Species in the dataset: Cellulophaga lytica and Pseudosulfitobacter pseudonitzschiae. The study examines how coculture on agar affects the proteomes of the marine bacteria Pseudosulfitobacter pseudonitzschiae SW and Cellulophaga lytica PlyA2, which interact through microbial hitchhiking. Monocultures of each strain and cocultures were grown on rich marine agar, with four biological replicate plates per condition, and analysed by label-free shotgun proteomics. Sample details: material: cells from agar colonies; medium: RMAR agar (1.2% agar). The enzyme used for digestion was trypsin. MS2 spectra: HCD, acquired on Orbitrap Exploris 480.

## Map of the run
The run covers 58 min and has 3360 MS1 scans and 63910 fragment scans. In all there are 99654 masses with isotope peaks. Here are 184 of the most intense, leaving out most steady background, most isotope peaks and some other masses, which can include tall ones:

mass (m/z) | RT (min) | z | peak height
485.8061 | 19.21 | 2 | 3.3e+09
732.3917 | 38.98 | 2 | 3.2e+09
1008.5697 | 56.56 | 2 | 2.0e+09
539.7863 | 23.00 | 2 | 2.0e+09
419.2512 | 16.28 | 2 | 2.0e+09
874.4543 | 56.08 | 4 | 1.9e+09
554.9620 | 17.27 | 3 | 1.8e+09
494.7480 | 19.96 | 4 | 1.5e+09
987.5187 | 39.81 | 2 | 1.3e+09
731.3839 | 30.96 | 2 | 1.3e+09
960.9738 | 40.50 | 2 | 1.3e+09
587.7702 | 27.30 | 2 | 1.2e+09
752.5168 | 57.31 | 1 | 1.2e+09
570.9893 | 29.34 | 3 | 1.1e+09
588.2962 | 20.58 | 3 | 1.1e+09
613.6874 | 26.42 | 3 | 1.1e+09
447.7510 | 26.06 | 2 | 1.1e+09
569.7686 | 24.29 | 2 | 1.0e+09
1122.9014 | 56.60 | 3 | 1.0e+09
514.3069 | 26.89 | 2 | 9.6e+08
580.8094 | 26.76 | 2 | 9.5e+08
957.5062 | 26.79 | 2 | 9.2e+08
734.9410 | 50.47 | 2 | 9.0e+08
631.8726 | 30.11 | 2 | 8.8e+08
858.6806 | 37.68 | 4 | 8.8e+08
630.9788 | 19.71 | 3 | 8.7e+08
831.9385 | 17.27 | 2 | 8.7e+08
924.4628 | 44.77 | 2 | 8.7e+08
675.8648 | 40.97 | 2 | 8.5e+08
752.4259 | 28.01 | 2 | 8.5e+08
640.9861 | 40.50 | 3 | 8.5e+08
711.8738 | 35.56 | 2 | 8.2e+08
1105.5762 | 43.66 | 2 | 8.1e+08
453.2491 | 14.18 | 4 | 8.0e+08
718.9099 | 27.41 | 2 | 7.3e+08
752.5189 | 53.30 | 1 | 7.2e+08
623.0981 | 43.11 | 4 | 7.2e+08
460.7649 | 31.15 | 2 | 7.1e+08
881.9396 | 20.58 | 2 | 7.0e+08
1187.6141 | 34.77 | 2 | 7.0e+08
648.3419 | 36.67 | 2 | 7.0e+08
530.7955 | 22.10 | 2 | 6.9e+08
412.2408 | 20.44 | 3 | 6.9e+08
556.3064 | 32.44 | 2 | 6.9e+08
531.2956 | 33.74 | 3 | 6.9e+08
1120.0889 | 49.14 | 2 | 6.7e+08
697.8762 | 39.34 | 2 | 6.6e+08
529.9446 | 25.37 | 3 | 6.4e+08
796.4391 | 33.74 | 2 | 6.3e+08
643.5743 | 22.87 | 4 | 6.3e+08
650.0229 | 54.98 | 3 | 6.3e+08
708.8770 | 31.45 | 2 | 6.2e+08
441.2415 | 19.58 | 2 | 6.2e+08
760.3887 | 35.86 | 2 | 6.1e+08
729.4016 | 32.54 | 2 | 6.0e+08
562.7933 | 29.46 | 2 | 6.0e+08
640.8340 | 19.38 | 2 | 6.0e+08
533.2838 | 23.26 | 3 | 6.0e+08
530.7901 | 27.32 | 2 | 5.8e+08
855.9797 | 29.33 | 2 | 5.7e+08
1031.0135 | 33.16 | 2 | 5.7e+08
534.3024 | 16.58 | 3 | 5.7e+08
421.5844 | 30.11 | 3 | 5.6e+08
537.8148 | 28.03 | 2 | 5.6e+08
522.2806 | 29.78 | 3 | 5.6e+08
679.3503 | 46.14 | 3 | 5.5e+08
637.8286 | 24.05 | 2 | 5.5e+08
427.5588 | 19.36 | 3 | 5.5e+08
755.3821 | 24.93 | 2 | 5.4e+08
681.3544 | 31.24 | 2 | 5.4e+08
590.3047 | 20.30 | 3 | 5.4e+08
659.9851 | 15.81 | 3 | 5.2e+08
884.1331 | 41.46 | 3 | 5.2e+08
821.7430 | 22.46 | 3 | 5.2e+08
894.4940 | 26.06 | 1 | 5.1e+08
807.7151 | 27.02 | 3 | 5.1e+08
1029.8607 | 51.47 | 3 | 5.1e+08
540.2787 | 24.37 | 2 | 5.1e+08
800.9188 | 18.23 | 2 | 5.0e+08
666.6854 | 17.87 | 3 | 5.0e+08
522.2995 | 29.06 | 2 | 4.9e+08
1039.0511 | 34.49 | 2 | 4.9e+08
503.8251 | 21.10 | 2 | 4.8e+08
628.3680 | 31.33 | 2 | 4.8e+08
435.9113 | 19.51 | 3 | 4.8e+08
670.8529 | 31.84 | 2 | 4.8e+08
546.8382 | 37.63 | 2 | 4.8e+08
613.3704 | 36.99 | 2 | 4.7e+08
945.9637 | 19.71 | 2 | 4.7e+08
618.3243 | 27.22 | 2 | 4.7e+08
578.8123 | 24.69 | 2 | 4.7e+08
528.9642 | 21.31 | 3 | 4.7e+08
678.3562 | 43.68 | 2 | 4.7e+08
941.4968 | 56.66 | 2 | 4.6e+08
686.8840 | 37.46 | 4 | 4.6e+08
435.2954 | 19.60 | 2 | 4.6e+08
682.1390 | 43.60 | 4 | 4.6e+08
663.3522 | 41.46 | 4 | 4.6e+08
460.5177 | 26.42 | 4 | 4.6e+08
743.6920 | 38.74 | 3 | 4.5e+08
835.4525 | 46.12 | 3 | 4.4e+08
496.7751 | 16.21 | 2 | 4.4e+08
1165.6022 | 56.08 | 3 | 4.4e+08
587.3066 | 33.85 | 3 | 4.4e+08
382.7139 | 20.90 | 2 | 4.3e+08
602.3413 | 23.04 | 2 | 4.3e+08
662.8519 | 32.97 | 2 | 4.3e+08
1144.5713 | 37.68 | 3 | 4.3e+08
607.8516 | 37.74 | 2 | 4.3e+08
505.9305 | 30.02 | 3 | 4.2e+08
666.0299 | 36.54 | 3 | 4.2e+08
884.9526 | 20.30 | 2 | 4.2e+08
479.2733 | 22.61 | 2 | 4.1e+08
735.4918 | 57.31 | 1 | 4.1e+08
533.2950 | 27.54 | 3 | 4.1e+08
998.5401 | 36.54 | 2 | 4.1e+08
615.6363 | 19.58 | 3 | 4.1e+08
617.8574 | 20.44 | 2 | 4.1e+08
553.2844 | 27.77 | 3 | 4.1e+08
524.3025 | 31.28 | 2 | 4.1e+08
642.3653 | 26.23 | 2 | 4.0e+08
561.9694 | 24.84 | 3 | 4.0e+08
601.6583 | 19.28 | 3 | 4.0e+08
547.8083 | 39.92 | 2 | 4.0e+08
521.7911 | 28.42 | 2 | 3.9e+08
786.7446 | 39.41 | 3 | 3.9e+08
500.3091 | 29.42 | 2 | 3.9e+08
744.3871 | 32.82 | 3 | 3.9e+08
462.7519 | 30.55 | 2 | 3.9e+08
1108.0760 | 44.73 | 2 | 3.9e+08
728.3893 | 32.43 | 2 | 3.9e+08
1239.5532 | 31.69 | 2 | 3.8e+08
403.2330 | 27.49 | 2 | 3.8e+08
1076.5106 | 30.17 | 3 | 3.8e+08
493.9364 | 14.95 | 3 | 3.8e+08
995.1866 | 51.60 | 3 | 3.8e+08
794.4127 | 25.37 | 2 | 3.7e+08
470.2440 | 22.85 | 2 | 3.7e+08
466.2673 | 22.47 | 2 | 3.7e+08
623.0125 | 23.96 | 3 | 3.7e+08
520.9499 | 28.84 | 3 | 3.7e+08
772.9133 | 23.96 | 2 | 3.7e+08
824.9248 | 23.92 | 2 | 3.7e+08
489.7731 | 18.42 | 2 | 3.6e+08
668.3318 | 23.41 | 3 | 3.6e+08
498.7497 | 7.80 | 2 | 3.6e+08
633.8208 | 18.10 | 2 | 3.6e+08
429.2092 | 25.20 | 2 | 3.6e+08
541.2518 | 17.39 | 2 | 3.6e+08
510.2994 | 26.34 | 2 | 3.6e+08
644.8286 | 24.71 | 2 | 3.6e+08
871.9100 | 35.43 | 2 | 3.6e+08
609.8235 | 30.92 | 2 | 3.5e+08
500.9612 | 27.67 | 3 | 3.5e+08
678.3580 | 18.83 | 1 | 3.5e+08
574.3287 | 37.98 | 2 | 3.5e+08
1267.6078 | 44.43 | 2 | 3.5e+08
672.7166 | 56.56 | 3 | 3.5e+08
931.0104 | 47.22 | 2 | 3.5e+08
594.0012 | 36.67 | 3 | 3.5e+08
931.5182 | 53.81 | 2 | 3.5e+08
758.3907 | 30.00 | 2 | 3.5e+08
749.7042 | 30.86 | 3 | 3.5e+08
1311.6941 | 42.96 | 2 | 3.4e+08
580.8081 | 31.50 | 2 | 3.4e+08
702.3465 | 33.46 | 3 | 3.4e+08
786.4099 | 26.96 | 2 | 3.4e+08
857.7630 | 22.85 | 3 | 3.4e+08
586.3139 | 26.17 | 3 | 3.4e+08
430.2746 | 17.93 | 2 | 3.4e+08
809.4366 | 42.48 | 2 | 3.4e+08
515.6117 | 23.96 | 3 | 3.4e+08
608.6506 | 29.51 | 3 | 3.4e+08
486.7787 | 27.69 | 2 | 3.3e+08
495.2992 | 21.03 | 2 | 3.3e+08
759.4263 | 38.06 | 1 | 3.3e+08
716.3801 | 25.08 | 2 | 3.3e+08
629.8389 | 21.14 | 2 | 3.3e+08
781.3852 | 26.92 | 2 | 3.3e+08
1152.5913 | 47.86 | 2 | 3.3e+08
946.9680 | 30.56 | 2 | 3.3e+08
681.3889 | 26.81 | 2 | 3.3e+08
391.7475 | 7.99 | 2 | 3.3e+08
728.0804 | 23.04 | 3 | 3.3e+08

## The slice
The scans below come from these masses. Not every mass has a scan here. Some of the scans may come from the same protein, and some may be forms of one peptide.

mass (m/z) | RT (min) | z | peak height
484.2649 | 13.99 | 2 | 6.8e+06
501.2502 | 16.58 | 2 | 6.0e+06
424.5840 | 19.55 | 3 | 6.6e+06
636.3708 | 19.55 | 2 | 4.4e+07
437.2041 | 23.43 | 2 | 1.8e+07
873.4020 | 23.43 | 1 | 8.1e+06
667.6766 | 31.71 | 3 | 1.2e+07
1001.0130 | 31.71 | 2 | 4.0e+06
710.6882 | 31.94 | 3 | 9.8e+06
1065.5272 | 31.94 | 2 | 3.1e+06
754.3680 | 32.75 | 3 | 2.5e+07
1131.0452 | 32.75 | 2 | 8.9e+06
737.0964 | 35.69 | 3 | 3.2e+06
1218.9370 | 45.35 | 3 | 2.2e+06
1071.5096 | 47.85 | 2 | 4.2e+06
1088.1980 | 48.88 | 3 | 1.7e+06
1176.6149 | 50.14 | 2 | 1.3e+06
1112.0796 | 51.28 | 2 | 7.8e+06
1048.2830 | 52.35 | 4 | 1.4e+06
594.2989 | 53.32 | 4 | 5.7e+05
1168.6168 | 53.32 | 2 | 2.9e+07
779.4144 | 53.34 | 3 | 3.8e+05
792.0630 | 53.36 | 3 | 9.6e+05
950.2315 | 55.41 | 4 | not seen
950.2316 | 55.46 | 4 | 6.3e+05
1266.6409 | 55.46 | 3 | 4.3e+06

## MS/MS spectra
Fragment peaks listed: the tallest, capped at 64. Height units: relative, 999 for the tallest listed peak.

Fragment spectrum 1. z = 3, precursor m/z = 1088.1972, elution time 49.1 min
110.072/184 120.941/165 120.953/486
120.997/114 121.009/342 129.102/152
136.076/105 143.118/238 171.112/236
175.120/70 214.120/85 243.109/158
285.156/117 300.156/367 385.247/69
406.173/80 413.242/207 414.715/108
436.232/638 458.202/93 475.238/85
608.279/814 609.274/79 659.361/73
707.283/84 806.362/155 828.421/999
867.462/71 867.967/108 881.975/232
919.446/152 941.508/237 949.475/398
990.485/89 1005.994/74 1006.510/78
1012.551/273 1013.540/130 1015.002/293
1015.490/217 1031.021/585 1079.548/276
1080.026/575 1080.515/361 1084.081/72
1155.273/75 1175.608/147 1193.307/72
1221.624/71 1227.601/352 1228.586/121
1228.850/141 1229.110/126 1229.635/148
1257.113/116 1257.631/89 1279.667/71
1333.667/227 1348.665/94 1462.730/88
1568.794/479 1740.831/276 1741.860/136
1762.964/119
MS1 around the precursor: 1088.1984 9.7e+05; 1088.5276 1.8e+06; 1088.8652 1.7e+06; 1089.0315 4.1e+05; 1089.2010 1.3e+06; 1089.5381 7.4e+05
Candidates, best first:
1) MEAPFMVLATQNPIEQEGTYALPEAQLDR (90%)
Protein: ATPase associated with various cellular activities AAA_3 (Celly_0211, F0RGM1)
Annotated peaks:
immonium Y	136.076
y1	175.120
internal VLAT	385.247
y7++	414.715
internal PFMV	475.238
internal PFMVLA	659.361
b6	707.283
b7	806.362
y7	828.421
b8	919.446
y8	941.508
b9	990.485
y9	1012.551
y10	1175.608
y22++	1229.110
y12	1333.667
y13	1462.730

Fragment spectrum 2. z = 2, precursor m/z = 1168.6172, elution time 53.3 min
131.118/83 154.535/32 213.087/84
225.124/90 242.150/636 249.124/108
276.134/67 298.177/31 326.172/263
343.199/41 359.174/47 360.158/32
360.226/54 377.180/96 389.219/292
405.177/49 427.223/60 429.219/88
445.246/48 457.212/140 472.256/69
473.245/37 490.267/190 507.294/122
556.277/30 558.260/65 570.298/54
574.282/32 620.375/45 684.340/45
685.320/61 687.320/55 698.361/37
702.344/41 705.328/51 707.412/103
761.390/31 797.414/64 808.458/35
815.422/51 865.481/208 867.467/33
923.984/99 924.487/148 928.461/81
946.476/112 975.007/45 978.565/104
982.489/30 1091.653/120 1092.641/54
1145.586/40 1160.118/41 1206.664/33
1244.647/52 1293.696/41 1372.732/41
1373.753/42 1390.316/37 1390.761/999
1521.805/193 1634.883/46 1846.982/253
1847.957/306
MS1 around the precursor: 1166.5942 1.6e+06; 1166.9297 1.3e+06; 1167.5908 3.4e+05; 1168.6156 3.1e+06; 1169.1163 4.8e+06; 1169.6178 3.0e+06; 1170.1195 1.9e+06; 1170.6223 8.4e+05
Candidates, best first:
1) IQFTPDLMPSDILGTSIFNVK (99%)
Protein: ATPase associated with various cellular activities AAA_3 (Celly_0211, F0RGM1)
Annotated peaks:
internal PD	213.087
b2-NH3	225.124
b2	242.150
internal FT	249.124
internal QF	276.134
internal PDL	326.172
y3-NH3	343.199
internal QFT-H2O	359.174
internal DLM	360.158
y3	360.226
internal QFT	377.180
b3	389.219
internal LMPS	429.219
internal PDLM	457.212
b4-H2O	472.256
b4-NH3	473.245
b4	490.267
y4	507.294
b5-NH3	570.298
y5	620.375
b6-H2O	684.340
b6-NH3	685.320
b6	702.344
y6	707.412
b7-H2O	797.414
y7	808.458
b7	815.422
y8	865.481
y17++	923.984
y17++ isotope	924.487
b8-H2O	928.461
b8	946.476
y9	978.565
y10	1091.653
precursor-NH3++	1160.118
y11	1206.664
y12	1293.696
y13-H2O	1372.732
y13-NH3	1373.753
y13	1390.761
y14	1521.805
y15	1634.883
y17	1846.982

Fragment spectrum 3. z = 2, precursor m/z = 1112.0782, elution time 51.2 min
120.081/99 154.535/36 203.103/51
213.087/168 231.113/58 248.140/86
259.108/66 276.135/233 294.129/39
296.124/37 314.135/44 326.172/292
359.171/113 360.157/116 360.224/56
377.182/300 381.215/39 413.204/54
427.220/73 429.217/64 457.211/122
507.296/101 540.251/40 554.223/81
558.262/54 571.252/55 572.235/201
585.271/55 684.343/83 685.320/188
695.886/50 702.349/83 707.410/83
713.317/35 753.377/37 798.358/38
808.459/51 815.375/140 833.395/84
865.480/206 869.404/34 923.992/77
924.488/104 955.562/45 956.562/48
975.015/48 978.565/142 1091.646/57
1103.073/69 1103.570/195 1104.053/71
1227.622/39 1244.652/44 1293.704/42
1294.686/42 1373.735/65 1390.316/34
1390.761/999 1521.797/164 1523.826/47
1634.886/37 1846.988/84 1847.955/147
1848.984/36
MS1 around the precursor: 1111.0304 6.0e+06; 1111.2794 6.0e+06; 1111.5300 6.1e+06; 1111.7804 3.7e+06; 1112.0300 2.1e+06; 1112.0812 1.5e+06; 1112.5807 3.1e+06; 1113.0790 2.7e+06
Relative to scan 2, this peptide measures about 113.08 Da lighter. Shared peaks include that scan's y9, y10, y12, y13, y14, y15, y17 and y17++. Shifted by that mass: that scan's b3 to 276.135 (b2 here), b4 to 377.182 (b3 here), b7 to 702.349 (b6 here), b8 to 833.395 (b7 here).
Candidates, best first:
1) QFTPDLMPSDILGTSIFNVK (99%)
Protein: ATPase associated with various cellular activities AAA_3 (Celly_0211, F0RGM1)
Annotated peaks:
immonium F	120.081
internal PD	213.087
a2	248.140
b2-NH3	259.108
b2	276.135
internal TPD-H2O	296.124
internal TPD	314.135
internal PDL	326.172
b3-H2O	359.171
b3-NH3	360.157
y3	360.224
b3	377.182
internal PSDI	413.204
internal TPDL	427.220
internal LMPS	429.217
b4-NH3	457.211
y4	507.296
b5-H2O	571.252
b5-NH3	572.235
b6-H2O	684.343
b6-NH3	685.320
y13++	695.886
b6	702.349
y6	707.410
y7	808.459
b7-H2O	815.375
b7	833.395
y8	865.480
y17++	923.992
y17++ isotope	924.488
y9	978.565
y10	1091.646
precursor-H2O++	1103.073
precursor-NH3++	1103.570
y12	1293.704
y13-NH3	1373.735
y13	1390.761
y14	1521.797
y15	1634.886
y17	1846.988

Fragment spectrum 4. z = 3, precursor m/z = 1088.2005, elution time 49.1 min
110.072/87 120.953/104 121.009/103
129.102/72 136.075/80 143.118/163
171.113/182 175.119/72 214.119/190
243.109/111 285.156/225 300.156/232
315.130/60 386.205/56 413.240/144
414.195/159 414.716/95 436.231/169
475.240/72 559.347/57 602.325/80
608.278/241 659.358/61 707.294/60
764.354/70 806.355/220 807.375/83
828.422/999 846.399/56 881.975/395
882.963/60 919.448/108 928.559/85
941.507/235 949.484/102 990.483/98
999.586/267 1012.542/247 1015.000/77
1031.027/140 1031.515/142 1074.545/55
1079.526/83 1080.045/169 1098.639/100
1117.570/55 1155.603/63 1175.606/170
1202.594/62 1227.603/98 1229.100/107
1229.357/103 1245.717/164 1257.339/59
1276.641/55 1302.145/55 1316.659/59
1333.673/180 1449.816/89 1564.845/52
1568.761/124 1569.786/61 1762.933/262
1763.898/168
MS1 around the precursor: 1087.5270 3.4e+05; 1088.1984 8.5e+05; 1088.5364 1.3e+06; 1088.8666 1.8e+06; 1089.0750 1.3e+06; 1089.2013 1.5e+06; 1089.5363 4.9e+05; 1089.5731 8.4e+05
The same precursor as scan 1 and at about the same time. The peaks in common include that scan's y1, y7, y7++, y8, y9, y10, y12 and y22++.
Candidates, best first:
1) MEAPFMVLATQNPIEQEGTYALPEAQLDR (90%)
Protein: ATPase associated with various cellular activities AAA_3 (Celly_0211, F0RGM1)
Annotated peaks:
immonium Y	136.075
y1	175.119
internal QEG	315.130
y3-NH3	386.205
y7++	414.716
internal PFMV	475.240
y5	602.325
internal PFMVLA	659.358
b6	707.294
b7	806.355
y7	828.422
b8	919.448
y8	941.507
b9	990.483
y9	1012.542
y10	1175.606
y22++	1229.100
y11	1276.641
y12-NH3	1316.659
y12	1333.673
Likely interfering peptide: VNAEPTDGFFVAQQLAEVIK [z=2] - b2 214.119, b3 285.156, b4 414.195, y5 559.347, y9 999.586, y11 1245.717, y13 1449.816, y14 1564.845, y16 1762.933

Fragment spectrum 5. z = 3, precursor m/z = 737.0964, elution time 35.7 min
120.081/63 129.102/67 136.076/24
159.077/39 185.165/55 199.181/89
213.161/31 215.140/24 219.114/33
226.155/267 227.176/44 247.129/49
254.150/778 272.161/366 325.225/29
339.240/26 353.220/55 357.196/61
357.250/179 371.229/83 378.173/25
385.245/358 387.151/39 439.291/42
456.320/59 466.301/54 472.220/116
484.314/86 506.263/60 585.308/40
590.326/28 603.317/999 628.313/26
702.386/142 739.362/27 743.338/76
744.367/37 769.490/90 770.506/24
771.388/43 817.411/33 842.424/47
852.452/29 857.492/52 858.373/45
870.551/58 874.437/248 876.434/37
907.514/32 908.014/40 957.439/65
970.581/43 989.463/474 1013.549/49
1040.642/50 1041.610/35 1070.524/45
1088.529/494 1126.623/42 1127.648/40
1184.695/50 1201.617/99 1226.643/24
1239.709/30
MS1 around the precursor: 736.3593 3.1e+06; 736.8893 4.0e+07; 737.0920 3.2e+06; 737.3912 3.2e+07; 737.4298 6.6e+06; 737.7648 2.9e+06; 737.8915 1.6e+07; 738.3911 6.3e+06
Candidates, best first:
1) KGPIFSNIILIDEINRAPAK (90%)
Protein: ATPase associated with various cellular activities AAA_3 (Celly_0211, F0RGM1)
Annotated peaks:
immonium F	120.081
y1-H2O	129.102
y7++	385.245
b8	857.492
y16++	907.514
y16++ isotope	908.014
b9	970.581
y9	1013.549
y10	1126.623
y11	1239.709

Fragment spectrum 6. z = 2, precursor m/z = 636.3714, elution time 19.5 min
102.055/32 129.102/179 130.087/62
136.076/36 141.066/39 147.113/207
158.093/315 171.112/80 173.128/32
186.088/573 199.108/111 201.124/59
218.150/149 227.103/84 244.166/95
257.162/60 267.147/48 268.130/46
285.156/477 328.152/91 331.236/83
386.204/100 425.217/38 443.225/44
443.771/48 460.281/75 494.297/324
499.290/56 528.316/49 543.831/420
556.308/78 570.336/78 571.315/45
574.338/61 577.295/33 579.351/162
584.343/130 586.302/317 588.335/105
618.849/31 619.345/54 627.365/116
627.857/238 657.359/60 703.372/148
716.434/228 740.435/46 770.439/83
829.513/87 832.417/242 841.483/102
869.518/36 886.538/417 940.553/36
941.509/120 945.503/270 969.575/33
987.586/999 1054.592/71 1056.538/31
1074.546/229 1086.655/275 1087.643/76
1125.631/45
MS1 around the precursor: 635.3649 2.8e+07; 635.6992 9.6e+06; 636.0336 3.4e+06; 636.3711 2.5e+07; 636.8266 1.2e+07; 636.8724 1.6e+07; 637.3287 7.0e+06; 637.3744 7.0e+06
Candidates, best first:
1) NAVTGIKQELAK (99%)
Protein: ATPase associated with various cellular activities AAA_3 (Celly_0211, F0RGM1)
Annotated peaks:
immonium E	102.055
y1-H2O	129.102
y1-NH3	130.087
y1	147.113
a2	158.093
internal AV	171.112
b2	186.088
y2-NH3	201.124
y2	218.150
a3	257.162
b3-H2O	267.147
b3-NH3	268.130
b3	285.156
y3	331.236
b4	386.204
b5-H2O	425.217
b5	443.225
y8++	443.771
y4	460.281
y9++	494.297
internal IKQE	499.290
a6	528.316
y10++	543.831
b6	556.308
y5-NH3	571.315
y11++	579.351
y5	588.335
precursor-H2O++	627.365
precursor-NH3++	627.857
y6	716.434
y7	829.513
y8-NH3	869.518
y8	886.538
b9	941.509
y9-H2O	969.575
y9	987.586
b10	1054.592
y10	1086.655
b11	1125.631
Likely interfering peptide: TPELEENTAIR [z=2] - b2 199.108, b3 328.152, y6 703.372, y7 832.417, y8 945.503, y9 1074.546

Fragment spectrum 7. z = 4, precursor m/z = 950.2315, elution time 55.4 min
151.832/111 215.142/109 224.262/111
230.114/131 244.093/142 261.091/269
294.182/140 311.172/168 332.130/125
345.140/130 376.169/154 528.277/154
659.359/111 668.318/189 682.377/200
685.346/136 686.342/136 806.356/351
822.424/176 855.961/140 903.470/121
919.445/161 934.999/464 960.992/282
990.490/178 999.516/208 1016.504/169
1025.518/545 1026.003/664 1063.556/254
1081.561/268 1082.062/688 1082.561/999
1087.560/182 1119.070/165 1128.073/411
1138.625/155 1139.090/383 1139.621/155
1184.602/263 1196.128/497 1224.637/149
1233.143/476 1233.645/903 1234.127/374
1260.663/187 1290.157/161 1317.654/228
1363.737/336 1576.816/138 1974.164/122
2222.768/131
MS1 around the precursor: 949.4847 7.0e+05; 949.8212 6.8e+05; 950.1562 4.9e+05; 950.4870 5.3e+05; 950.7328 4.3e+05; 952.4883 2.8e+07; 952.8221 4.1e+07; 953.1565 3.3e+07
Against scan 4, this peptide measures about 535.32 Da heavier. Shared peaks include scan 4's b7, b8 and b9. Shifted by that mass, divided by the ion's charge: scan 4's y7 to 1363.737 (y11 here), y7++ to 682.377 (y11++ here).
Candidates, best first:
1) MEAPFMVLATQNPIEQEGTYALPEAQLDRFLFK (90%)
Protein: ATPase associated with various cellular activities AAA_3 (Celly_0211, F0RGM1)
Annotated peaks:
b2	261.091
y2	294.182
b3	332.130
internal PFM	376.169
internal PFMVLA	659.359
y11++	682.377
b7	806.356
y21+++	822.424
y14++	855.961
b8	919.445
y16++	934.999
b9	990.490
y17++	999.516
y18++	1063.556
y19-H2O++	1119.070
y19++	1128.073
y20++	1184.602
y21-NH3++	1224.637
y21++	1233.143
y21++ isotope	1233.645
y22++	1290.157
y11	1363.737

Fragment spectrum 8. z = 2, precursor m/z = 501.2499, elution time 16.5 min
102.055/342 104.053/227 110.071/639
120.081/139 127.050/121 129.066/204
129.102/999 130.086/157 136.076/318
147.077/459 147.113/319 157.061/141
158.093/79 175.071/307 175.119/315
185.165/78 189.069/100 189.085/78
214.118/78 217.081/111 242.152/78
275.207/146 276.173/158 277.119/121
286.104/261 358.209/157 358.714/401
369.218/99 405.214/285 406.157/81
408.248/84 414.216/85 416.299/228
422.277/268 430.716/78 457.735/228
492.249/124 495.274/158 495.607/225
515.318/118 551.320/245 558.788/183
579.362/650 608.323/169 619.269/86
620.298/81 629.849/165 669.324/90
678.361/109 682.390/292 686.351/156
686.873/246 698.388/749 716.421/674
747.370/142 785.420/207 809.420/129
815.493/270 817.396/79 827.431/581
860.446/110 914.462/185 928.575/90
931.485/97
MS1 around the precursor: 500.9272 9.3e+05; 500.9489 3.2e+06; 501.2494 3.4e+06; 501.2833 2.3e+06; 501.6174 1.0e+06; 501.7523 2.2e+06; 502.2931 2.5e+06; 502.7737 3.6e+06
Candidates, best first:
1) SSEFEFKK (99%)
Protein: ATPase associated with various cellular activities AAA_3 (Celly_0211, F0RGM1)
Annotated peaks:
immonium E	102.055
immonium F	120.081
y1-H2O	129.102
y1-NH3	130.086
a2	147.077
y1	147.113
b2-H2O	157.061
b2	175.071
y2	275.207
b3-H2O	286.104
y6-H2O++	405.214
y6++	414.216
y3	422.277
y7++	457.735
precursor-H2O++	492.249
y4	551.320
y5	698.388
y6-H2O	809.420
y6	827.431
y7	914.462

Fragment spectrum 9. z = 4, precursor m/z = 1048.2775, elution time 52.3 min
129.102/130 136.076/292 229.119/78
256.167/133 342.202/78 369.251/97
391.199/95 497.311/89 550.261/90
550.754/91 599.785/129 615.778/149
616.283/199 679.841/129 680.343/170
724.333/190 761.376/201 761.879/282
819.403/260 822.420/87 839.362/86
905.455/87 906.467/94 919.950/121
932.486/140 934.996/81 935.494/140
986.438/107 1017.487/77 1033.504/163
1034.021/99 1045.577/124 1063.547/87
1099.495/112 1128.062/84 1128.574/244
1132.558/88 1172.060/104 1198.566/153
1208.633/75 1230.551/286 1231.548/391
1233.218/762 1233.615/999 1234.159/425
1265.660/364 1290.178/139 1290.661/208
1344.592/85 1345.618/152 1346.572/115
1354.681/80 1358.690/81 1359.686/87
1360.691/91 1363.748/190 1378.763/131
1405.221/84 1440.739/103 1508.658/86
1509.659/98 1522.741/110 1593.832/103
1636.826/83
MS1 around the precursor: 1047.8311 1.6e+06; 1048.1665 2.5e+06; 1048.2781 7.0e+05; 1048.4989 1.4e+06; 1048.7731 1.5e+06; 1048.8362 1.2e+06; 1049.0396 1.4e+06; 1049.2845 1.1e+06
Relative to scan 7, the neutral mass is about 392.18 Da heavier. Recurring here: scan 7's y11, y16++, y18++, y19++, y21+++ and y22++. Moved by the same mass: scan 7's b7 to 1198.566 (b10 here).
Candidates, best first:
1) TYKMEAPFMVLATQNPIEQEGTYALPEAQLDRFLFK (90%)
Protein: ATPase associated with various cellular activities AAA_3 (Celly_0211, F0RGM1)
Annotated peaks:
y1-H2O	129.102
immonium Y	136.076
b9++	550.261
b10++	599.785
b6	724.333
y21+++	822.420
y16++	934.996
y16++ isotope	935.494
y18++	1063.547
b9	1099.495
y19++	1128.062
b10	1198.566
y22++	1290.178
y11	1363.748
Likely interfering peptide: GSVFLSQLGYIIGQENLMK [z=2] - b4 391.199, y7 819.403, y8 932.486, y9 1045.577, y10 1208.633, y11 1265.660, y14 1593.832

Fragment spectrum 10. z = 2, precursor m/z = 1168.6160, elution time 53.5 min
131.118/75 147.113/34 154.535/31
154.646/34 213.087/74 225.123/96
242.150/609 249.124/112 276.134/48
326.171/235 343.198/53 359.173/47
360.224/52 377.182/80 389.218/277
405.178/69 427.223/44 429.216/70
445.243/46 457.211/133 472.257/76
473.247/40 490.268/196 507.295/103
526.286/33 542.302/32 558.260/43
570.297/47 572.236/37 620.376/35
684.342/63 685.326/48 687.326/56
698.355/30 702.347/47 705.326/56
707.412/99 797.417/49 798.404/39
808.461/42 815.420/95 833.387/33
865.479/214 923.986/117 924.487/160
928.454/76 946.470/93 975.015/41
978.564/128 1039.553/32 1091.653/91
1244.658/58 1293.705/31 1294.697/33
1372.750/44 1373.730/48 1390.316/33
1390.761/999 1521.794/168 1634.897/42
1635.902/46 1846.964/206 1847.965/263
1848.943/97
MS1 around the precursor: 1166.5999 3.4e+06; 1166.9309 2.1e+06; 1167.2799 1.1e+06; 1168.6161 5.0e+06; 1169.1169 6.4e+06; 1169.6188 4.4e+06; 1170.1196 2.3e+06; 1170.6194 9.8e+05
The same precursor as scan 2 and at about the same time. Recurring here: scan 2's y9, y10, y12, y13, y14, y15, y17 and y17++.
Candidates, best first:
1) IQFTPDLMPSDILGTSIFNVK (99%)
Protein: ATPase associated with various cellular activities AAA_3 (Celly_0211, F0RGM1)
Annotated peaks:
y1	147.113
internal PD	213.087
b2-NH3	225.123
b2	242.150
internal FT	249.124
internal QF	276.134
internal PDL	326.171
y3-NH3	343.198
internal QFT-H2O	359.173
y3	360.224
internal QFT	377.182
b3	389.218
internal LMPS	429.216
internal PDLM	457.211
b4-H2O	472.257
b4	490.268
y4	507.295
internal PSDIL	526.286
b5-NH3	570.297
y5	620.376
b6-H2O	684.342
b6-NH3	685.326
b6	702.347
y6	707.412
b7-H2O	797.417
b7-NH3	798.404
y7	808.461
y8	865.479
y17++	923.986
y17++ isotope	924.487
b8-H2O	928.454
b8	946.470
y9	978.564
y10	1091.653
y12	1293.705
y12 isotope	1294.697
y13-H2O	1372.750
y13-NH3	1373.730
y13	1390.761
y14	1521.794
y15	1634.897
y15 isotope	1635.902
y17	1846.964
y17 isotope	1847.965

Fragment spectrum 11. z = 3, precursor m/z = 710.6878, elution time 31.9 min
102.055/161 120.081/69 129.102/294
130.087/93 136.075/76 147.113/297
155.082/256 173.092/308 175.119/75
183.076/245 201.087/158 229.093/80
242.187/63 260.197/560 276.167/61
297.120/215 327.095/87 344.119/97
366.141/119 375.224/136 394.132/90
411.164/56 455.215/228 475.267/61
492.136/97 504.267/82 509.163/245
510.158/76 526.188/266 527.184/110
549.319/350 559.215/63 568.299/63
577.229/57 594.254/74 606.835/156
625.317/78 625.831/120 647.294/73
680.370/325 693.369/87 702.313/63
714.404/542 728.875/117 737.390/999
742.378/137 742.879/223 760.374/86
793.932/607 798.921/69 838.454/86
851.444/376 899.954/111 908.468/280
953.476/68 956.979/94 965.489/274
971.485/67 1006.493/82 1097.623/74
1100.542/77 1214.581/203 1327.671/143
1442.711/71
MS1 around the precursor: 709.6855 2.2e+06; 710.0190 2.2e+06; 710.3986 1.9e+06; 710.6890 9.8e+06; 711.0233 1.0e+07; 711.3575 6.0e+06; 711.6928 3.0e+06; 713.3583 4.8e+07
Candidates, best first:
1) EANNDINFDNRIPLEDLK (99%)
Protein: ATPase associated with various cellular activities AAA_3 (Celly_0211, F0RGM1)
Annotated peaks:
a1	102.055
immonium F	120.081
y1-H2O	129.102
y1-NH3	130.087
y1	147.113
a2	173.092
b2-H2O	183.076
b2	201.087
internal NN	229.093
y2-H2O	242.187
y2	260.197
b3-H2O	297.120
internal NND	344.119
y3	375.224
b4-H2O	411.164
internal PLED	455.215
y4	504.267
b5-H2O	526.188
y9++	549.319
internal PLEDL	568.299
y10++	606.835
y11++	680.370
y6	714.404
y12-NH3++	728.875
y12++	737.390
y13++	793.932
y14++	851.444
y15-NH3++	899.954
y15++	908.468
y16-NH3++	956.979
y16++	965.489
y9	1097.623

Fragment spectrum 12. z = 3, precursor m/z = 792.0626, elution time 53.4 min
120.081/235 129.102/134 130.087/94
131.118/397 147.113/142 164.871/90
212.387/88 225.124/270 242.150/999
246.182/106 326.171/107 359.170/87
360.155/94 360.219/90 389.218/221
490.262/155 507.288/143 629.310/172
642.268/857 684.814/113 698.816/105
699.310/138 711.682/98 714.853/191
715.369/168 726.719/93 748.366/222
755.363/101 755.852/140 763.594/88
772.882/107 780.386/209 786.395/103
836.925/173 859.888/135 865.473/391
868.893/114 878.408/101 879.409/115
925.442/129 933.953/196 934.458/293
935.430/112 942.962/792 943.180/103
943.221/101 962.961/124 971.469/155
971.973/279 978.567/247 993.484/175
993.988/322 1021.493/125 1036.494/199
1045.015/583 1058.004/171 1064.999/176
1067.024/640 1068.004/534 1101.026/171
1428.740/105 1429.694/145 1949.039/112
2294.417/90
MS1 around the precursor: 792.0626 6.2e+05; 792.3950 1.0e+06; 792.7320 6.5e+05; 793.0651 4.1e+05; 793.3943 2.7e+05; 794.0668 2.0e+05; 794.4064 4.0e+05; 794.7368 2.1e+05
Relative to scan 2, the neutral mass is about 37.95 Da heavier. Recurring here: scan 2's b2, b3, b4, y3, y4, y8 and y9. Shifted by that mass, divided by the ion's charge: that scan's y17++ to 942.962.
Candidates, best first:
1) IQFTPDLMPSDILGTSIFNVK + a calcium ion in place of two protons (+37.947 Da) (site open) (90%)
Protein: ATPase associated with various cellular activities AAA_3 (Celly_0211, F0RGM1)
Annotated peaks:
immonium F	120.081
y1-H2O	129.102
y1-NH3	130.087
y1	147.113
b2-NH3	225.124
b2	242.150
y2	246.182
internal PDL	326.171
y3	360.219
b3	389.218
b4	490.262
y4	507.288
y19+++	711.682
y13++	714.853
y14++	780.386
precursor-NH3+++	786.395
y15++	836.925
y8	865.473
y17-H2O++	933.953
y17-NH3++	934.458
y17++	942.962
y9	978.567
y18++	993.484
y18++ isotope	993.988
y19-H2O++	1058.004
y19++	1067.024

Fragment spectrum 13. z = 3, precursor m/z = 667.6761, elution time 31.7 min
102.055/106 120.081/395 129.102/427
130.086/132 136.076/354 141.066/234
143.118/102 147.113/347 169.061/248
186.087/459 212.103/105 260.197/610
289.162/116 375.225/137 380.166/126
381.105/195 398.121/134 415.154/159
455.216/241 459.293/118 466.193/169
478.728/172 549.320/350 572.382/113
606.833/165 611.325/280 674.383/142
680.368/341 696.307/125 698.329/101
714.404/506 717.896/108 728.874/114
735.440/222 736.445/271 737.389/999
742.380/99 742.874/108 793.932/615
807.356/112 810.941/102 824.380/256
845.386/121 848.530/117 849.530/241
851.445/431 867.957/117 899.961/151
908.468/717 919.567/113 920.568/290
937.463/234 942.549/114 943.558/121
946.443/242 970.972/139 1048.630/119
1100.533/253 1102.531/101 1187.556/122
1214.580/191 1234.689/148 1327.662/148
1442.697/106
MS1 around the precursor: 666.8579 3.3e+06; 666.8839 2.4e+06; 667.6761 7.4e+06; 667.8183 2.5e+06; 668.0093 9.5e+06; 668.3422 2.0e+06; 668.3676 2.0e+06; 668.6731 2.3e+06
Compared with scan 11, this peptide measures about 129.04 Da lighter. Shared peaks include that scan's y6, y9++, y10++, y11++, y12++, y13++, y14++ and y15++.
Candidates, best first:
1) ANNDINFDNRIPLEDLK (99%)
Protein: ATPase associated with various cellular activities AAA_3 (Celly_0211, F0RGM1)
Annotated peaks:
immonium E	102.055
immonium F	120.081
y1-H2O	129.102
y1-NH3	130.086
y1	147.113
b2-NH3	169.061
b2	186.087
y2	260.197
y3	375.225
b4	415.154
internal PLED	455.216
y9++	549.320
y10++	606.833
y11++	680.368
y6	714.404
y12-NH3++	728.874
y12++	737.389
y13++	793.932
y14++	851.445
y15-NH3++	899.961
y15++	908.468

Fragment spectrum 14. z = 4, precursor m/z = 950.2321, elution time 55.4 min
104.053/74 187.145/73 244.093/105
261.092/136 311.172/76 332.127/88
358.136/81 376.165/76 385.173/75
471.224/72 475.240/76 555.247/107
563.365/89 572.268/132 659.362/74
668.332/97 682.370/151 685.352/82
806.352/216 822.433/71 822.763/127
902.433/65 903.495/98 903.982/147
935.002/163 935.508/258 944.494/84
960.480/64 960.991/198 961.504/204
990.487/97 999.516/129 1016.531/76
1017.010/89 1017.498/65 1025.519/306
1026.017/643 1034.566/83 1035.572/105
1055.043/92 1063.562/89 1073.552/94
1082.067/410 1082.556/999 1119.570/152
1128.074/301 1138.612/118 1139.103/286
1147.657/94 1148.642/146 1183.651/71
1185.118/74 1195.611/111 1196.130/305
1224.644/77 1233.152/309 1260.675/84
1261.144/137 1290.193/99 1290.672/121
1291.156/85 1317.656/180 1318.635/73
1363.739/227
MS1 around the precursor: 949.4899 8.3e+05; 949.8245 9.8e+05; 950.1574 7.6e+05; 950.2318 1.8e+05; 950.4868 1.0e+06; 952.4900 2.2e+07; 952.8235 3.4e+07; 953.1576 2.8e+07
Same precursor as scan 7 and at about the same time. The peaks in common include scan 7's y11, y11++, y16++, y17++, y18++, y19++, y21++ and y21+++.
Candidates, best first:
1) MEAPFMVLATQNPIEQEGTYALPEAQLDRFLFK (90%)
Protein: ATPase associated with various cellular activities AAA_3 (Celly_0211, F0RGM1)
Annotated peaks:
immonium M	104.053
b2	261.092
b3	332.127
internal PFMV	475.240
internal PFMVLA	659.362
y11++	682.370
b7	806.352
y21+++	822.433
y21+++ isotope	822.763
y16++	935.002
y16++ isotope	935.508
y25+++	960.480
b9	990.487
y17++	999.516
y18-NH3++	1055.043
y18++	1063.562
y19-NH3++	1119.570
y19++	1128.074
y21-NH3++	1224.644
y21++	1233.152
y11	1363.739

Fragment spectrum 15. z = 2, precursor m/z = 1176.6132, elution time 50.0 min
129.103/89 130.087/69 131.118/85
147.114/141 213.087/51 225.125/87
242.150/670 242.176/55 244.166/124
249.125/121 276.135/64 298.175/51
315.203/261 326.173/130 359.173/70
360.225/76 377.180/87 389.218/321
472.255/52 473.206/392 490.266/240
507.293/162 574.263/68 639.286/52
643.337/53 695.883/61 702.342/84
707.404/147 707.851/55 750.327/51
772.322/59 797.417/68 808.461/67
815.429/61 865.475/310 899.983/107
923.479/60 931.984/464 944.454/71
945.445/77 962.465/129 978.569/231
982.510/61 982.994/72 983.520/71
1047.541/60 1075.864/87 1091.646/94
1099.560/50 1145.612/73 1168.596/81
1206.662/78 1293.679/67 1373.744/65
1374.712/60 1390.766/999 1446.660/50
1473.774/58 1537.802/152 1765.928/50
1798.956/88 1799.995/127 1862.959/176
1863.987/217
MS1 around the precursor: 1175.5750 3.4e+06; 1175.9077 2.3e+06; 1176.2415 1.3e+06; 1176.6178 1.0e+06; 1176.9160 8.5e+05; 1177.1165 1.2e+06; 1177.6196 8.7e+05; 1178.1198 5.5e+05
Compared with scan 2, the neutral mass is about 15.99 Da heavier. Shared peaks include that scan's y6, y7, y8, y9, y10, y11, y12 and y13. Moved by the same mass, divided by the ion's charge: scan 2's b8 to 962.465, y14 to 1537.802, y17 to 1862.959, y17++ to 931.984.
Candidates, best first:
1) IQFTPDLM(+15.99)PSDILGTSIFNVK (99%)
Protein: ATPase associated with various cellular activities AAA_3 (Celly_0211, F0RGM1)
Annotated peaks:
y1-H2O	129.103
y1-NH3	130.087
y1	147.114
internal PD	213.087
b2-NH3	225.125
b2	242.150
internal FT	249.125
internal QF	276.135
internal PDL	326.173
internal QFT-H2O	359.173
y3	360.225
internal QFT	377.180
b3	389.218
b4-H2O	472.255
internal PDLM(+15.99)	473.206
b4	490.266
y4	507.293
y13++	695.883
b6	702.342
y6	707.404
b7-H2O	797.417
y7	808.461
b7	815.429
y8	865.475
y17-CH4SO++	899.983
y17-NH3++	923.479
y17++	931.984
b8-H2O	944.454
b8-NH3	945.445
b8	962.465
y9	978.569
y18++	982.510
y19-NH3++	1047.541
y10	1091.646
y11	1206.662
y12	1293.679
y13-NH3	1373.744
y13	1390.766
y14	1537.802
y16	1765.928
y17-CH4SO	1798.956
y17	1862.959

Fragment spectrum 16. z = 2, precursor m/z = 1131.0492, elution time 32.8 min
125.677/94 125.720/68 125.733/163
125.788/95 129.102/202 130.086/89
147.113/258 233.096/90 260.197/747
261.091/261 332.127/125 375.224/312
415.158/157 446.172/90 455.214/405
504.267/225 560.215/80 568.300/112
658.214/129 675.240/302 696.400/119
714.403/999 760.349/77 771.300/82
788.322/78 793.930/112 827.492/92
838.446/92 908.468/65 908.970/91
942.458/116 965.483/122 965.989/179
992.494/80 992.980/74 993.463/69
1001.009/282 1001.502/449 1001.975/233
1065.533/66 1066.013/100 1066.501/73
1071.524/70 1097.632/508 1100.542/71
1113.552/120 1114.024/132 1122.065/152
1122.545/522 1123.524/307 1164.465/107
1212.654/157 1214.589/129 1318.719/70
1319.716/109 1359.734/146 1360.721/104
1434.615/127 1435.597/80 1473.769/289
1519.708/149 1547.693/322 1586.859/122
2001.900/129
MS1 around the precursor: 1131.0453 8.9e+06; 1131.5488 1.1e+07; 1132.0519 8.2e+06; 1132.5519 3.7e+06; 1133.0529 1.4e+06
Compared with scan 11, this peptide measures about 131.04 Da heavier. Shared peaks include scan 11's y2, y3, y4, y6, y9, y13++, y15++ and y16++. Moved by the same mass: that scan's b2 to 332.127 (b3 here).
Candidates, best first:
1) MEANNDINFDNRIPLEDLK (99%)
Protein: ATPase associated with various cellular activities AAA_3 (Celly_0211, F0RGM1)
Annotated peaks:
y1-H2O	129.102
y1-NH3	130.086
y1	147.113
a2	233.096
y2	260.197
b2	261.091
b3	332.127
y3	375.224
internal ANND	415.158
b4	446.172
internal PLED	455.214
y4	504.267
b5	560.215
internal PLEDL	568.300
b6-NH3	658.214
b6	675.240
y6-H2O	696.400
y6	714.403
b7-NH3	771.300
b7	788.322
y13++	793.930
y7	827.492
y15++	908.468
y15++ isotope	908.970
y16++	965.483
y16++ isotope	965.989
y17-NH3++	992.494
y17++	1001.009
y17++ isotope	1001.502
y18++	1065.533
y9	1097.632
precursor-NH3++	1122.545
b10	1164.465
y10	1212.654
y11	1359.734
b12	1434.615
y12	1473.769
b13	1547.693
y13	1586.859
b17	2001.900

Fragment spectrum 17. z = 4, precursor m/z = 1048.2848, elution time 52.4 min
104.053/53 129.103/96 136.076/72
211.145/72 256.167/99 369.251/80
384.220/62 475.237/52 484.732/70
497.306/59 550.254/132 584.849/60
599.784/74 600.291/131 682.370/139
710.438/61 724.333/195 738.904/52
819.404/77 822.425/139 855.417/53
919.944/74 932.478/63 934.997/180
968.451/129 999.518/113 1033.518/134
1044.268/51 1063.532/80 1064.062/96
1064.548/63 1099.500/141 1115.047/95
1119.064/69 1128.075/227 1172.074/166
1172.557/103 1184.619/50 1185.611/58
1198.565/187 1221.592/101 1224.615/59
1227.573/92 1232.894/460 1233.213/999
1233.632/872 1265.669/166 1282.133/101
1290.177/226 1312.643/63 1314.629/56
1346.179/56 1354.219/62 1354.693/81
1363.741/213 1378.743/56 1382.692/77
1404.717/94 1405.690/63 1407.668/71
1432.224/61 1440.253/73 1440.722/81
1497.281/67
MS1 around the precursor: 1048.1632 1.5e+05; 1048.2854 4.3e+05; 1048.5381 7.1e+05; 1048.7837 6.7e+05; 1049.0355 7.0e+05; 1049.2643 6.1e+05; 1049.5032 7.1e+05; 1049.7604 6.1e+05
Same precursor as scan 9 and at about the same time. Recurring here: scan 9's b10, b10++, y11, y16++, y18++, y19++, y21+++ and y22++.
Candidates, best first:
1) TYKMEAPFMVLATQNPIEQEGTYALPEAQLDRFLFK (90%)
Protein: ATPase associated with various cellular activities AAA_3 (Celly_0211, F0RGM1)
Annotated peaks:
immonium M	104.053
y1-H2O	129.103
immonium Y	136.076
internal PFMV	475.237
b8++	484.732
b9++	550.254
b10++	599.784
y11++	682.370
y5	710.438
b6	724.333
y12++	738.904
y21+++	822.425
y16++	934.997
b8	968.451
y17++	999.518
y18++	1063.532
b9	1099.500
y19-H2O++	1119.064
y19++	1128.075
y20++	1184.619
b10	1198.565
y21-NH3++	1224.615
y22++	1290.177
a12	1354.693
y11	1363.741
b12	1382.692
y24++	1404.717
b25-NH3++	1405.690
y25++	1440.253

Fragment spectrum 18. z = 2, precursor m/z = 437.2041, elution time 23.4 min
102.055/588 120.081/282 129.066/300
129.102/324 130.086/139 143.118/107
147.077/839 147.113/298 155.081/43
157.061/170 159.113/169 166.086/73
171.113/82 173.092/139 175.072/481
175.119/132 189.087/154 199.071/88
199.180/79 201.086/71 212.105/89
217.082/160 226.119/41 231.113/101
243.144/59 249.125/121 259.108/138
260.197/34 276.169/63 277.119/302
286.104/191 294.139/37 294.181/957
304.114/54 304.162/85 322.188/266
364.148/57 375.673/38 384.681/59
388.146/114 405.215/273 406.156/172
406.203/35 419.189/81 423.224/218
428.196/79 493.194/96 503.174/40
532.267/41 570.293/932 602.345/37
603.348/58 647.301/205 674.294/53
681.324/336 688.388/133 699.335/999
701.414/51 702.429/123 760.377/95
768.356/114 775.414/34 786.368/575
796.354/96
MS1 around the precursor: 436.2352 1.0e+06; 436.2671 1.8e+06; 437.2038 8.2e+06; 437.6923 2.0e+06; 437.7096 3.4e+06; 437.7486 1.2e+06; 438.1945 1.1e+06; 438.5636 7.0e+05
Against scan 8, this peptide measures about 128.09 Da lighter. Shared peaks include that scan's b2 and y1. Moved by the same mass: scan 8's y3 to 294.181 (y2 here), y4 to 423.224 (y3 here), y5 to 570.293 (y4 here), y6 to 699.335 (y5 here), y7 to 786.368 (y6 here).
Candidates, best first:
1) SSEFEFK (99%)
Protein: ATPase associated with various cellular activities AAA_3 (Celly_0211, F0RGM1)
Annotated peaks:
immonium E	102.055
immonium F	120.081
y1-H2O	129.102
y1-NH3	130.086
a2	147.077
y1	147.113
b2-H2O	157.061
b2	175.072
internal SE-CO	189.087
internal SE-H2O	199.071
internal SE	217.082
internal EF-CO	249.125
internal EF-H2O	259.108
y2-H2O	276.169
internal EF	277.119
b3-H2O	286.104
y2	294.181
b3	304.114
internal SEF	364.148
y6-H2O++	384.681
y3-H2O	405.215
y3	423.224
precursor-H2O++	428.196
internal SEFE	493.194
y4	570.293
y5-H2O	681.324
y5	699.335
y6-H2O	768.356
y6	786.368

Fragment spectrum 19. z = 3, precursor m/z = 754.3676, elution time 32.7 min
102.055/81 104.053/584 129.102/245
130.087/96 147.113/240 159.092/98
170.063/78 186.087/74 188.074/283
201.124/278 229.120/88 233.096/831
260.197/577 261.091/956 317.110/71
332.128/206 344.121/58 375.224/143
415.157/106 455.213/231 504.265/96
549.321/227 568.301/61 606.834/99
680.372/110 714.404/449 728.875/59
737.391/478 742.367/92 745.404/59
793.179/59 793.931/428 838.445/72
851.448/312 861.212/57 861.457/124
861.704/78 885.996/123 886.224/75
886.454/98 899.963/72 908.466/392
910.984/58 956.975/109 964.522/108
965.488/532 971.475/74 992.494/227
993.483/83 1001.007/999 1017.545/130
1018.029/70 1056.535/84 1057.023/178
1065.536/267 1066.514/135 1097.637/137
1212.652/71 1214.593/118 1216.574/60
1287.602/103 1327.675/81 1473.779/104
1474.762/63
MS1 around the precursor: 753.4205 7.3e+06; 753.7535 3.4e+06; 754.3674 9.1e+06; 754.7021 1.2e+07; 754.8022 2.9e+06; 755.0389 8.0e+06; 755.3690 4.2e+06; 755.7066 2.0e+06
The same neutral mass as scan 16, in a different charge state and at about the same time. Shared peaks include that scan's y9, y10, y12, y13++, y15++, y16++, y17++ and y18++.
Candidates, best first:
1) MEANNDINFDNRIPLEDLK (99%)
Protein: ATPase associated with various cellular activities AAA_3 (Celly_0211, F0RGM1)
Annotated peaks:
immonium E	102.055
immonium M	104.053
y1-H2O	129.102
y1-NH3	130.087
y1	147.113
internal AN	186.087
internal DI-CO	201.124
internal DI	229.120
a2	233.096
y2	260.197
b2	261.091
b3	332.128
internal NND	344.121
y3	375.224
internal ANND	415.157
internal PLED	455.213
y4	504.265
y9++	549.321
internal PLEDL	568.301
y10++	606.834
y11++	680.372
y6	714.404
y12-NH3++	728.875
y12++	737.391
y13++	793.931
y14++	851.448
y15++	908.466
y16-NH3++	956.975
y16++	965.488
y17-NH3++	992.494
y17++	1001.007
y18-NH3++	1057.023
y18++	1065.536
y9	1097.637
y10	1212.652
y12	1473.779

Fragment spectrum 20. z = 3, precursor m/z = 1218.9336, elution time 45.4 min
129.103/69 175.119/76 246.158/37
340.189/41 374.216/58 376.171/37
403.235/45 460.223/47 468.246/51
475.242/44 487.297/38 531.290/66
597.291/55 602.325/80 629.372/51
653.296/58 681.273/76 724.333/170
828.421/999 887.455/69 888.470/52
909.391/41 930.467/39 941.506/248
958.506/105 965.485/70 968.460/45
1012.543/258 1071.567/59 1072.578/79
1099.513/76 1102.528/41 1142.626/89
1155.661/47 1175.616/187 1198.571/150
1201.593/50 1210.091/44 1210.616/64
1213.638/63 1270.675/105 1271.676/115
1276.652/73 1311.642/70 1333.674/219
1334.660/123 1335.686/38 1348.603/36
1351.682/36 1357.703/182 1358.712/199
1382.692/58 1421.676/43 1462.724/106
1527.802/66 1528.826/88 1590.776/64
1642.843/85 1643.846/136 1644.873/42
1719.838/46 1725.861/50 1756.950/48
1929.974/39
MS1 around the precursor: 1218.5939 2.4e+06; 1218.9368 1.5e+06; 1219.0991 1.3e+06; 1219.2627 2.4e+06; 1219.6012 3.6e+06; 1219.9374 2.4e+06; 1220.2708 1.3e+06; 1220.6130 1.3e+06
Against scan 4, the neutral mass is about 392.20 Da heavier. Recurring here: scan 4's y1, y5, y7, y8, y9, y10, y11 and y12. Moved by the same mass: that scan's b6 to 1099.513 (b9 here), b7 to 1198.571 (b10 here), b8 to 1311.642 (b11 here), b9 to 1382.692 (b12 here).
Candidates, best first:
1) TYKMEAPFMVLATQNPIEQEGTYALPEAQLDR (99%)
Protein: ATPase associated with various cellular activities AAA_3 (Celly_0211, F0RGM1)
Annotated peaks:
y1	175.119
internal PIE	340.189
internal PFM	376.171
y3	403.235
internal KMEA	460.223
internal PIEQ	468.246
internal PFMV	475.242
y4	531.290
internal PIEQE	597.291
y5	602.325
b5	653.296
b6	724.333
y7	828.421
y8	941.506
y17++	965.485
b8	968.460
y9	1012.543
b9	1099.513
y10	1175.616
b10	1198.571
y11	1276.652
b11	1311.642
y12	1333.674
b12	1382.692
y13	1462.724
y14	1590.776
y15	1719.838
b15	1725.861
y17	1929.974
Likely interfering peptide: LDDSSYIDGLSGAALAEEAALQAR [z=2] - y2 246.158, y3 374.216, y4 487.297, y6 629.372, b6 681.273, y8 887.455, b8 909.391, y11 1142.626, y13 1270.675, y14 1357.703, y17 1642.843

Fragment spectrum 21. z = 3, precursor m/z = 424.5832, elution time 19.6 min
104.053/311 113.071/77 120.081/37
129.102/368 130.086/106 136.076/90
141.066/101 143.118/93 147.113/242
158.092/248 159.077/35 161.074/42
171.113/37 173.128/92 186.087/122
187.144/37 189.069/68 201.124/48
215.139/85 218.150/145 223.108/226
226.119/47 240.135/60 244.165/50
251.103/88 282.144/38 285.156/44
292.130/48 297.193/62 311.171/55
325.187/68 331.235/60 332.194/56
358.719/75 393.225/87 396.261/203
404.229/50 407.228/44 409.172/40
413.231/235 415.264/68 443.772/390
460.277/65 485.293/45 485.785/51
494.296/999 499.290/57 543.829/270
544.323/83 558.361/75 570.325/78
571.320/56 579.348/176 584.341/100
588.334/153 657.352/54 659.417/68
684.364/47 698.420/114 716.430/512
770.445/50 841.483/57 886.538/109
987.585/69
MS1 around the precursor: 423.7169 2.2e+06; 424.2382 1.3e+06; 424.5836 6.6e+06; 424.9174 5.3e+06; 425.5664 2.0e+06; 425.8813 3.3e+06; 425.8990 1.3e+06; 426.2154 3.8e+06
Same neutral mass as scan 6, in a different charge state and at about the same time. The peaks in common include that scan's y5, y6, y8, y8++, y9, y9++, y10++ and y11++.
Candidates, best first:
1) NAVTGIKQELAK (99%)
Protein: ATPase associated with various cellular activities AAA_3 (Celly_0211, F0RGM1)
Annotated peaks:
y1-H2O	129.102
y1-NH3	130.086
internal TG-H2O	141.066
internal AV-CO	143.118
y1	147.113
a2	158.092
internal TG	159.077
internal AV	171.113
b2	186.087
y2-NH3	201.124
y2	218.150
b3	285.156
y3	331.235
y6++	358.719
y7++	415.264
y8++	443.772
y4	460.277
y9-H2O++	485.293
y9-NH3++	485.785
y9++	494.296
internal IKQE	499.290
y10++	543.829
y5-H2O	570.325
y11++	579.348
y5	588.334
y6-H2O	698.420
y6	716.430
y8	886.538
y9	987.585

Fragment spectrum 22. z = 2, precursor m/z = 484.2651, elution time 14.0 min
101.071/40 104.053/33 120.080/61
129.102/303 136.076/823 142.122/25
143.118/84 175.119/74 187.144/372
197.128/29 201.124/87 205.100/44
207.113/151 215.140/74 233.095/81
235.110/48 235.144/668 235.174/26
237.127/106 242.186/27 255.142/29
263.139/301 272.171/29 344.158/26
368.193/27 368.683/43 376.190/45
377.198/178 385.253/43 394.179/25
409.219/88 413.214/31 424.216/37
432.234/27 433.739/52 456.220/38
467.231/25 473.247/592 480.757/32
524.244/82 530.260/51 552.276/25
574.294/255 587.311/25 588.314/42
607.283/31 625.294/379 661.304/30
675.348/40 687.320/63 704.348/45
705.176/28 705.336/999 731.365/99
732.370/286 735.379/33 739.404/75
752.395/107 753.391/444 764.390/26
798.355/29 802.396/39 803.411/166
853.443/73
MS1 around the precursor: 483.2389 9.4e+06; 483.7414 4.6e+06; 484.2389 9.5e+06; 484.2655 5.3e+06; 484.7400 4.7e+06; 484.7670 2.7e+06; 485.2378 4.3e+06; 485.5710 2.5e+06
Candidates, best first:
1) TLKTDFSR (99%)
Protein: ATPase associated with various cellular activities AAA_3 (Celly_0211, F0RGM1)
Annotated peaks:
immonium F	120.080
y1	175.119
a2	187.144
b2-H2O	197.128
b2	215.140
y6-H2O++	368.193
y6-NH3++	368.683
y6++	377.198
y3	409.219
y7++	433.739
y4	524.244
y5-H2O	607.283
y5	625.294
y6-H2O	735.379
y6	753.391
Likely interfering peptide: YVMTPGSGR [z=2] - b2 263.139, b3 394.179, y5 473.247, y6 574.294, y7 705.336

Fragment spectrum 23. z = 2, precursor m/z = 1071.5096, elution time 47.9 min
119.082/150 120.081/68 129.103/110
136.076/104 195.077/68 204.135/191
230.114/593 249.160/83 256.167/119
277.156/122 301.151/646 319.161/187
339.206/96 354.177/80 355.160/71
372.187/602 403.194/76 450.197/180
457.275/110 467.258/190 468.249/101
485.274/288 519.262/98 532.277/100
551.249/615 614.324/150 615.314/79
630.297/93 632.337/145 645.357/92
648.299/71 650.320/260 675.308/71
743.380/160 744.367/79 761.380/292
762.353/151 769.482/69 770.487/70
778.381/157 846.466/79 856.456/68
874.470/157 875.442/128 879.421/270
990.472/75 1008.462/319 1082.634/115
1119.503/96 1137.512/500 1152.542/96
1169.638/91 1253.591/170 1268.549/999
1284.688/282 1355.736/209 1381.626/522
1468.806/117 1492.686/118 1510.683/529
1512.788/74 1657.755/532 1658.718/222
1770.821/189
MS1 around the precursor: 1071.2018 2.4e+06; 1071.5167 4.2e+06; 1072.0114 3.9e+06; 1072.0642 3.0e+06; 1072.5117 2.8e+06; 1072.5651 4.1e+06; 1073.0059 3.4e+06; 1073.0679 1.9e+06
Candidates, best first:
1) TQAALFEIMEETQVTMDGK (99%)
Protein: ATPase associated with various cellular activities AAA_3 (Celly_0211, F0RGM1)
Annotated peaks:
immonium F	120.081
y1-H2O	129.103
y2	204.135
b2	230.114
internal AAL	256.167
b3	301.151
y3	319.161
b4-H2O	354.177
b4-NH3	355.160
b4	372.187
y4	450.197
a5	457.275
b5-H2O	467.258
b5-NH3	468.249
b5	485.274
y5	551.249
b6-H2O	614.324
b6-NH3	615.314
b6	632.337
y6	650.320
b7-H2O	743.380
b7-NH3	744.367
b7	761.380
y7	778.381
a8	846.466
b8-H2O	856.456
b8	874.470
y8	879.421
y9-H2O	990.472
y9	1008.462
y10-H2O	1119.503
y10	1137.512
y11	1268.549
y12	1381.626
b13	1492.686
y13	1510.683
y14	1657.755
y15	1770.821
Likely interfering peptide: ADFNNLLAPLVEHTINFSK [z=2] - b6 675.308, y11 1284.688, y12 1355.736, y13 1468.806

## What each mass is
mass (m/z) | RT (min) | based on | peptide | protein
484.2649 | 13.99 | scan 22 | TLKTDFSR | ATPase associated with various cellular activities AAA_3 (F0RGM1)
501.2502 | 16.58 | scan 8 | SSEFEFKK | ATPase associated with various cellular activities AAA_3 (F0RGM1)
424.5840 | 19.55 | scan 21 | NAVTGIKQELAK | ATPase associated with various cellular activities AAA_3 (F0RGM1)
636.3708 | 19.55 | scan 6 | NAVTGIKQELAK | ATPase associated with various cellular activities AAA_3 (F0RGM1)
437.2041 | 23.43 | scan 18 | SSEFEFK | ATPase associated with various cellular activities AAA_3 (F0RGM1)
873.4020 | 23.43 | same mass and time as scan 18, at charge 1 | SSEFEFK | ATPase associated with various cellular activities AAA_3 (F0RGM1)
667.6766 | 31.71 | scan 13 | ANNDINFDNRIPLEDLK | ATPase associated with various cellular activities AAA_3 (F0RGM1)
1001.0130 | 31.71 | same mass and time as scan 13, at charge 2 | ANNDINFDNRIPLEDLK | ATPase associated with various cellular activities AAA_3 (F0RGM1)
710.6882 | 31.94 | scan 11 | EANNDINFDNRIPLEDLK | ATPase associated with various cellular activities AAA_3 (F0RGM1)
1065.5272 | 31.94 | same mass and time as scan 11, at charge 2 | EANNDINFDNRIPLEDLK | ATPase associated with various cellular activities AAA_3 (F0RGM1)
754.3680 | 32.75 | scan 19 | MEANNDINFDNRIPLEDLK | ATPase associated with various cellular activities AAA_3 (F0RGM1)
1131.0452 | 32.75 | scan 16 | MEANNDINFDNRIPLEDLK | ATPase associated with various cellular activities AAA_3 (F0RGM1)
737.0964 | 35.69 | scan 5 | KGPIFSNIILIDEINRAPAK | ATPase associated with various cellular activities AAA_3 (F0RGM1)
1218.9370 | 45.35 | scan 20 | TYKMEAPFMVLATQNPIEQEGTYALPEAQLDR | ATPase associated with various cellular activities AAA_3 (F0RGM1)
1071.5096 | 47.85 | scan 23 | TQAALFEIMEETQVTMDGK | ATPase associated with various cellular activities AAA_3 (F0RGM1)
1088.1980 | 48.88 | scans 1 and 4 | MEAPFMVLATQNPIEQEGTYALPEAQLDR | ATPase associated with various cellular activities AAA_3 (F0RGM1)
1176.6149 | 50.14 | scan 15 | IQFTPDLM(+15.99)PSDILGTSIFNVK | ATPase associated with various cellular activities AAA_3 (F0RGM1)
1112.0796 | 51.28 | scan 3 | QFTPDLMPSDILGTSIFNVK | ATPase associated with various cellular activities AAA_3 (F0RGM1)
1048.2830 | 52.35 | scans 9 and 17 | TYKMEAPFMVLATQNPIEQEGTYALPEAQLDRFLFK | ATPase associated with various cellular activities AAA_3 (F0RGM1)
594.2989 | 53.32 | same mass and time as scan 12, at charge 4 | IQFTPDLMPSDILGTSIFNVK, carrying a calcium ion in place of two protons (+37.947 Da) at an undetermined site | ATPase associated with various cellular activities AAA_3 (F0RGM1)
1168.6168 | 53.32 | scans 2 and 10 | IQFTPDLMPSDILGTSIFNVK | ATPase associated with various cellular activities AAA_3 (F0RGM1)
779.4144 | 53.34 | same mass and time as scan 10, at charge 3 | IQFTPDLMPSDILGTSIFNVK | ATPase associated with various cellular activities AAA_3 (F0RGM1)
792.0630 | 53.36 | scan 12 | IQFTPDLMPSDILGTSIFNVK and a calcium ion in place of two protons (+37.947 Da), position not fixed by the fragments | ATPase associated with various cellular activities AAA_3 (F0RGM1)
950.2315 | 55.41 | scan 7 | MEAPFMVLATQNPIEQEGTYALPEAQLDRFLFK | ATPase associated with various cellular activities AAA_3 (F0RGM1)
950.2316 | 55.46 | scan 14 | MEAPFMVLATQNPIEQEGTYALPEAQLDRFLFK | ATPase associated with various cellular activities AAA_3 (F0RGM1)
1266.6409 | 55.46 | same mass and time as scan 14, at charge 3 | MEAPFMVLATQNPIEQEGTYALPEAQLDRFLFK | ATPase associated with various cellular activities AAA_3 (F0RGM1)

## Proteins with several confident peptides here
- Scans 1, 2, 3, 4, 5, 6, 7, 8, 9, 10, 11, 12, 13, 14, 15, 16, 17, 18, 19, 20, 21, 22 and 23: 15 peptides of ATPase associated with various cellular activities AAA_3 (Celly_0211, F0RGM1). These scans cover residues 1-31 and 73-183 of its 328 residues.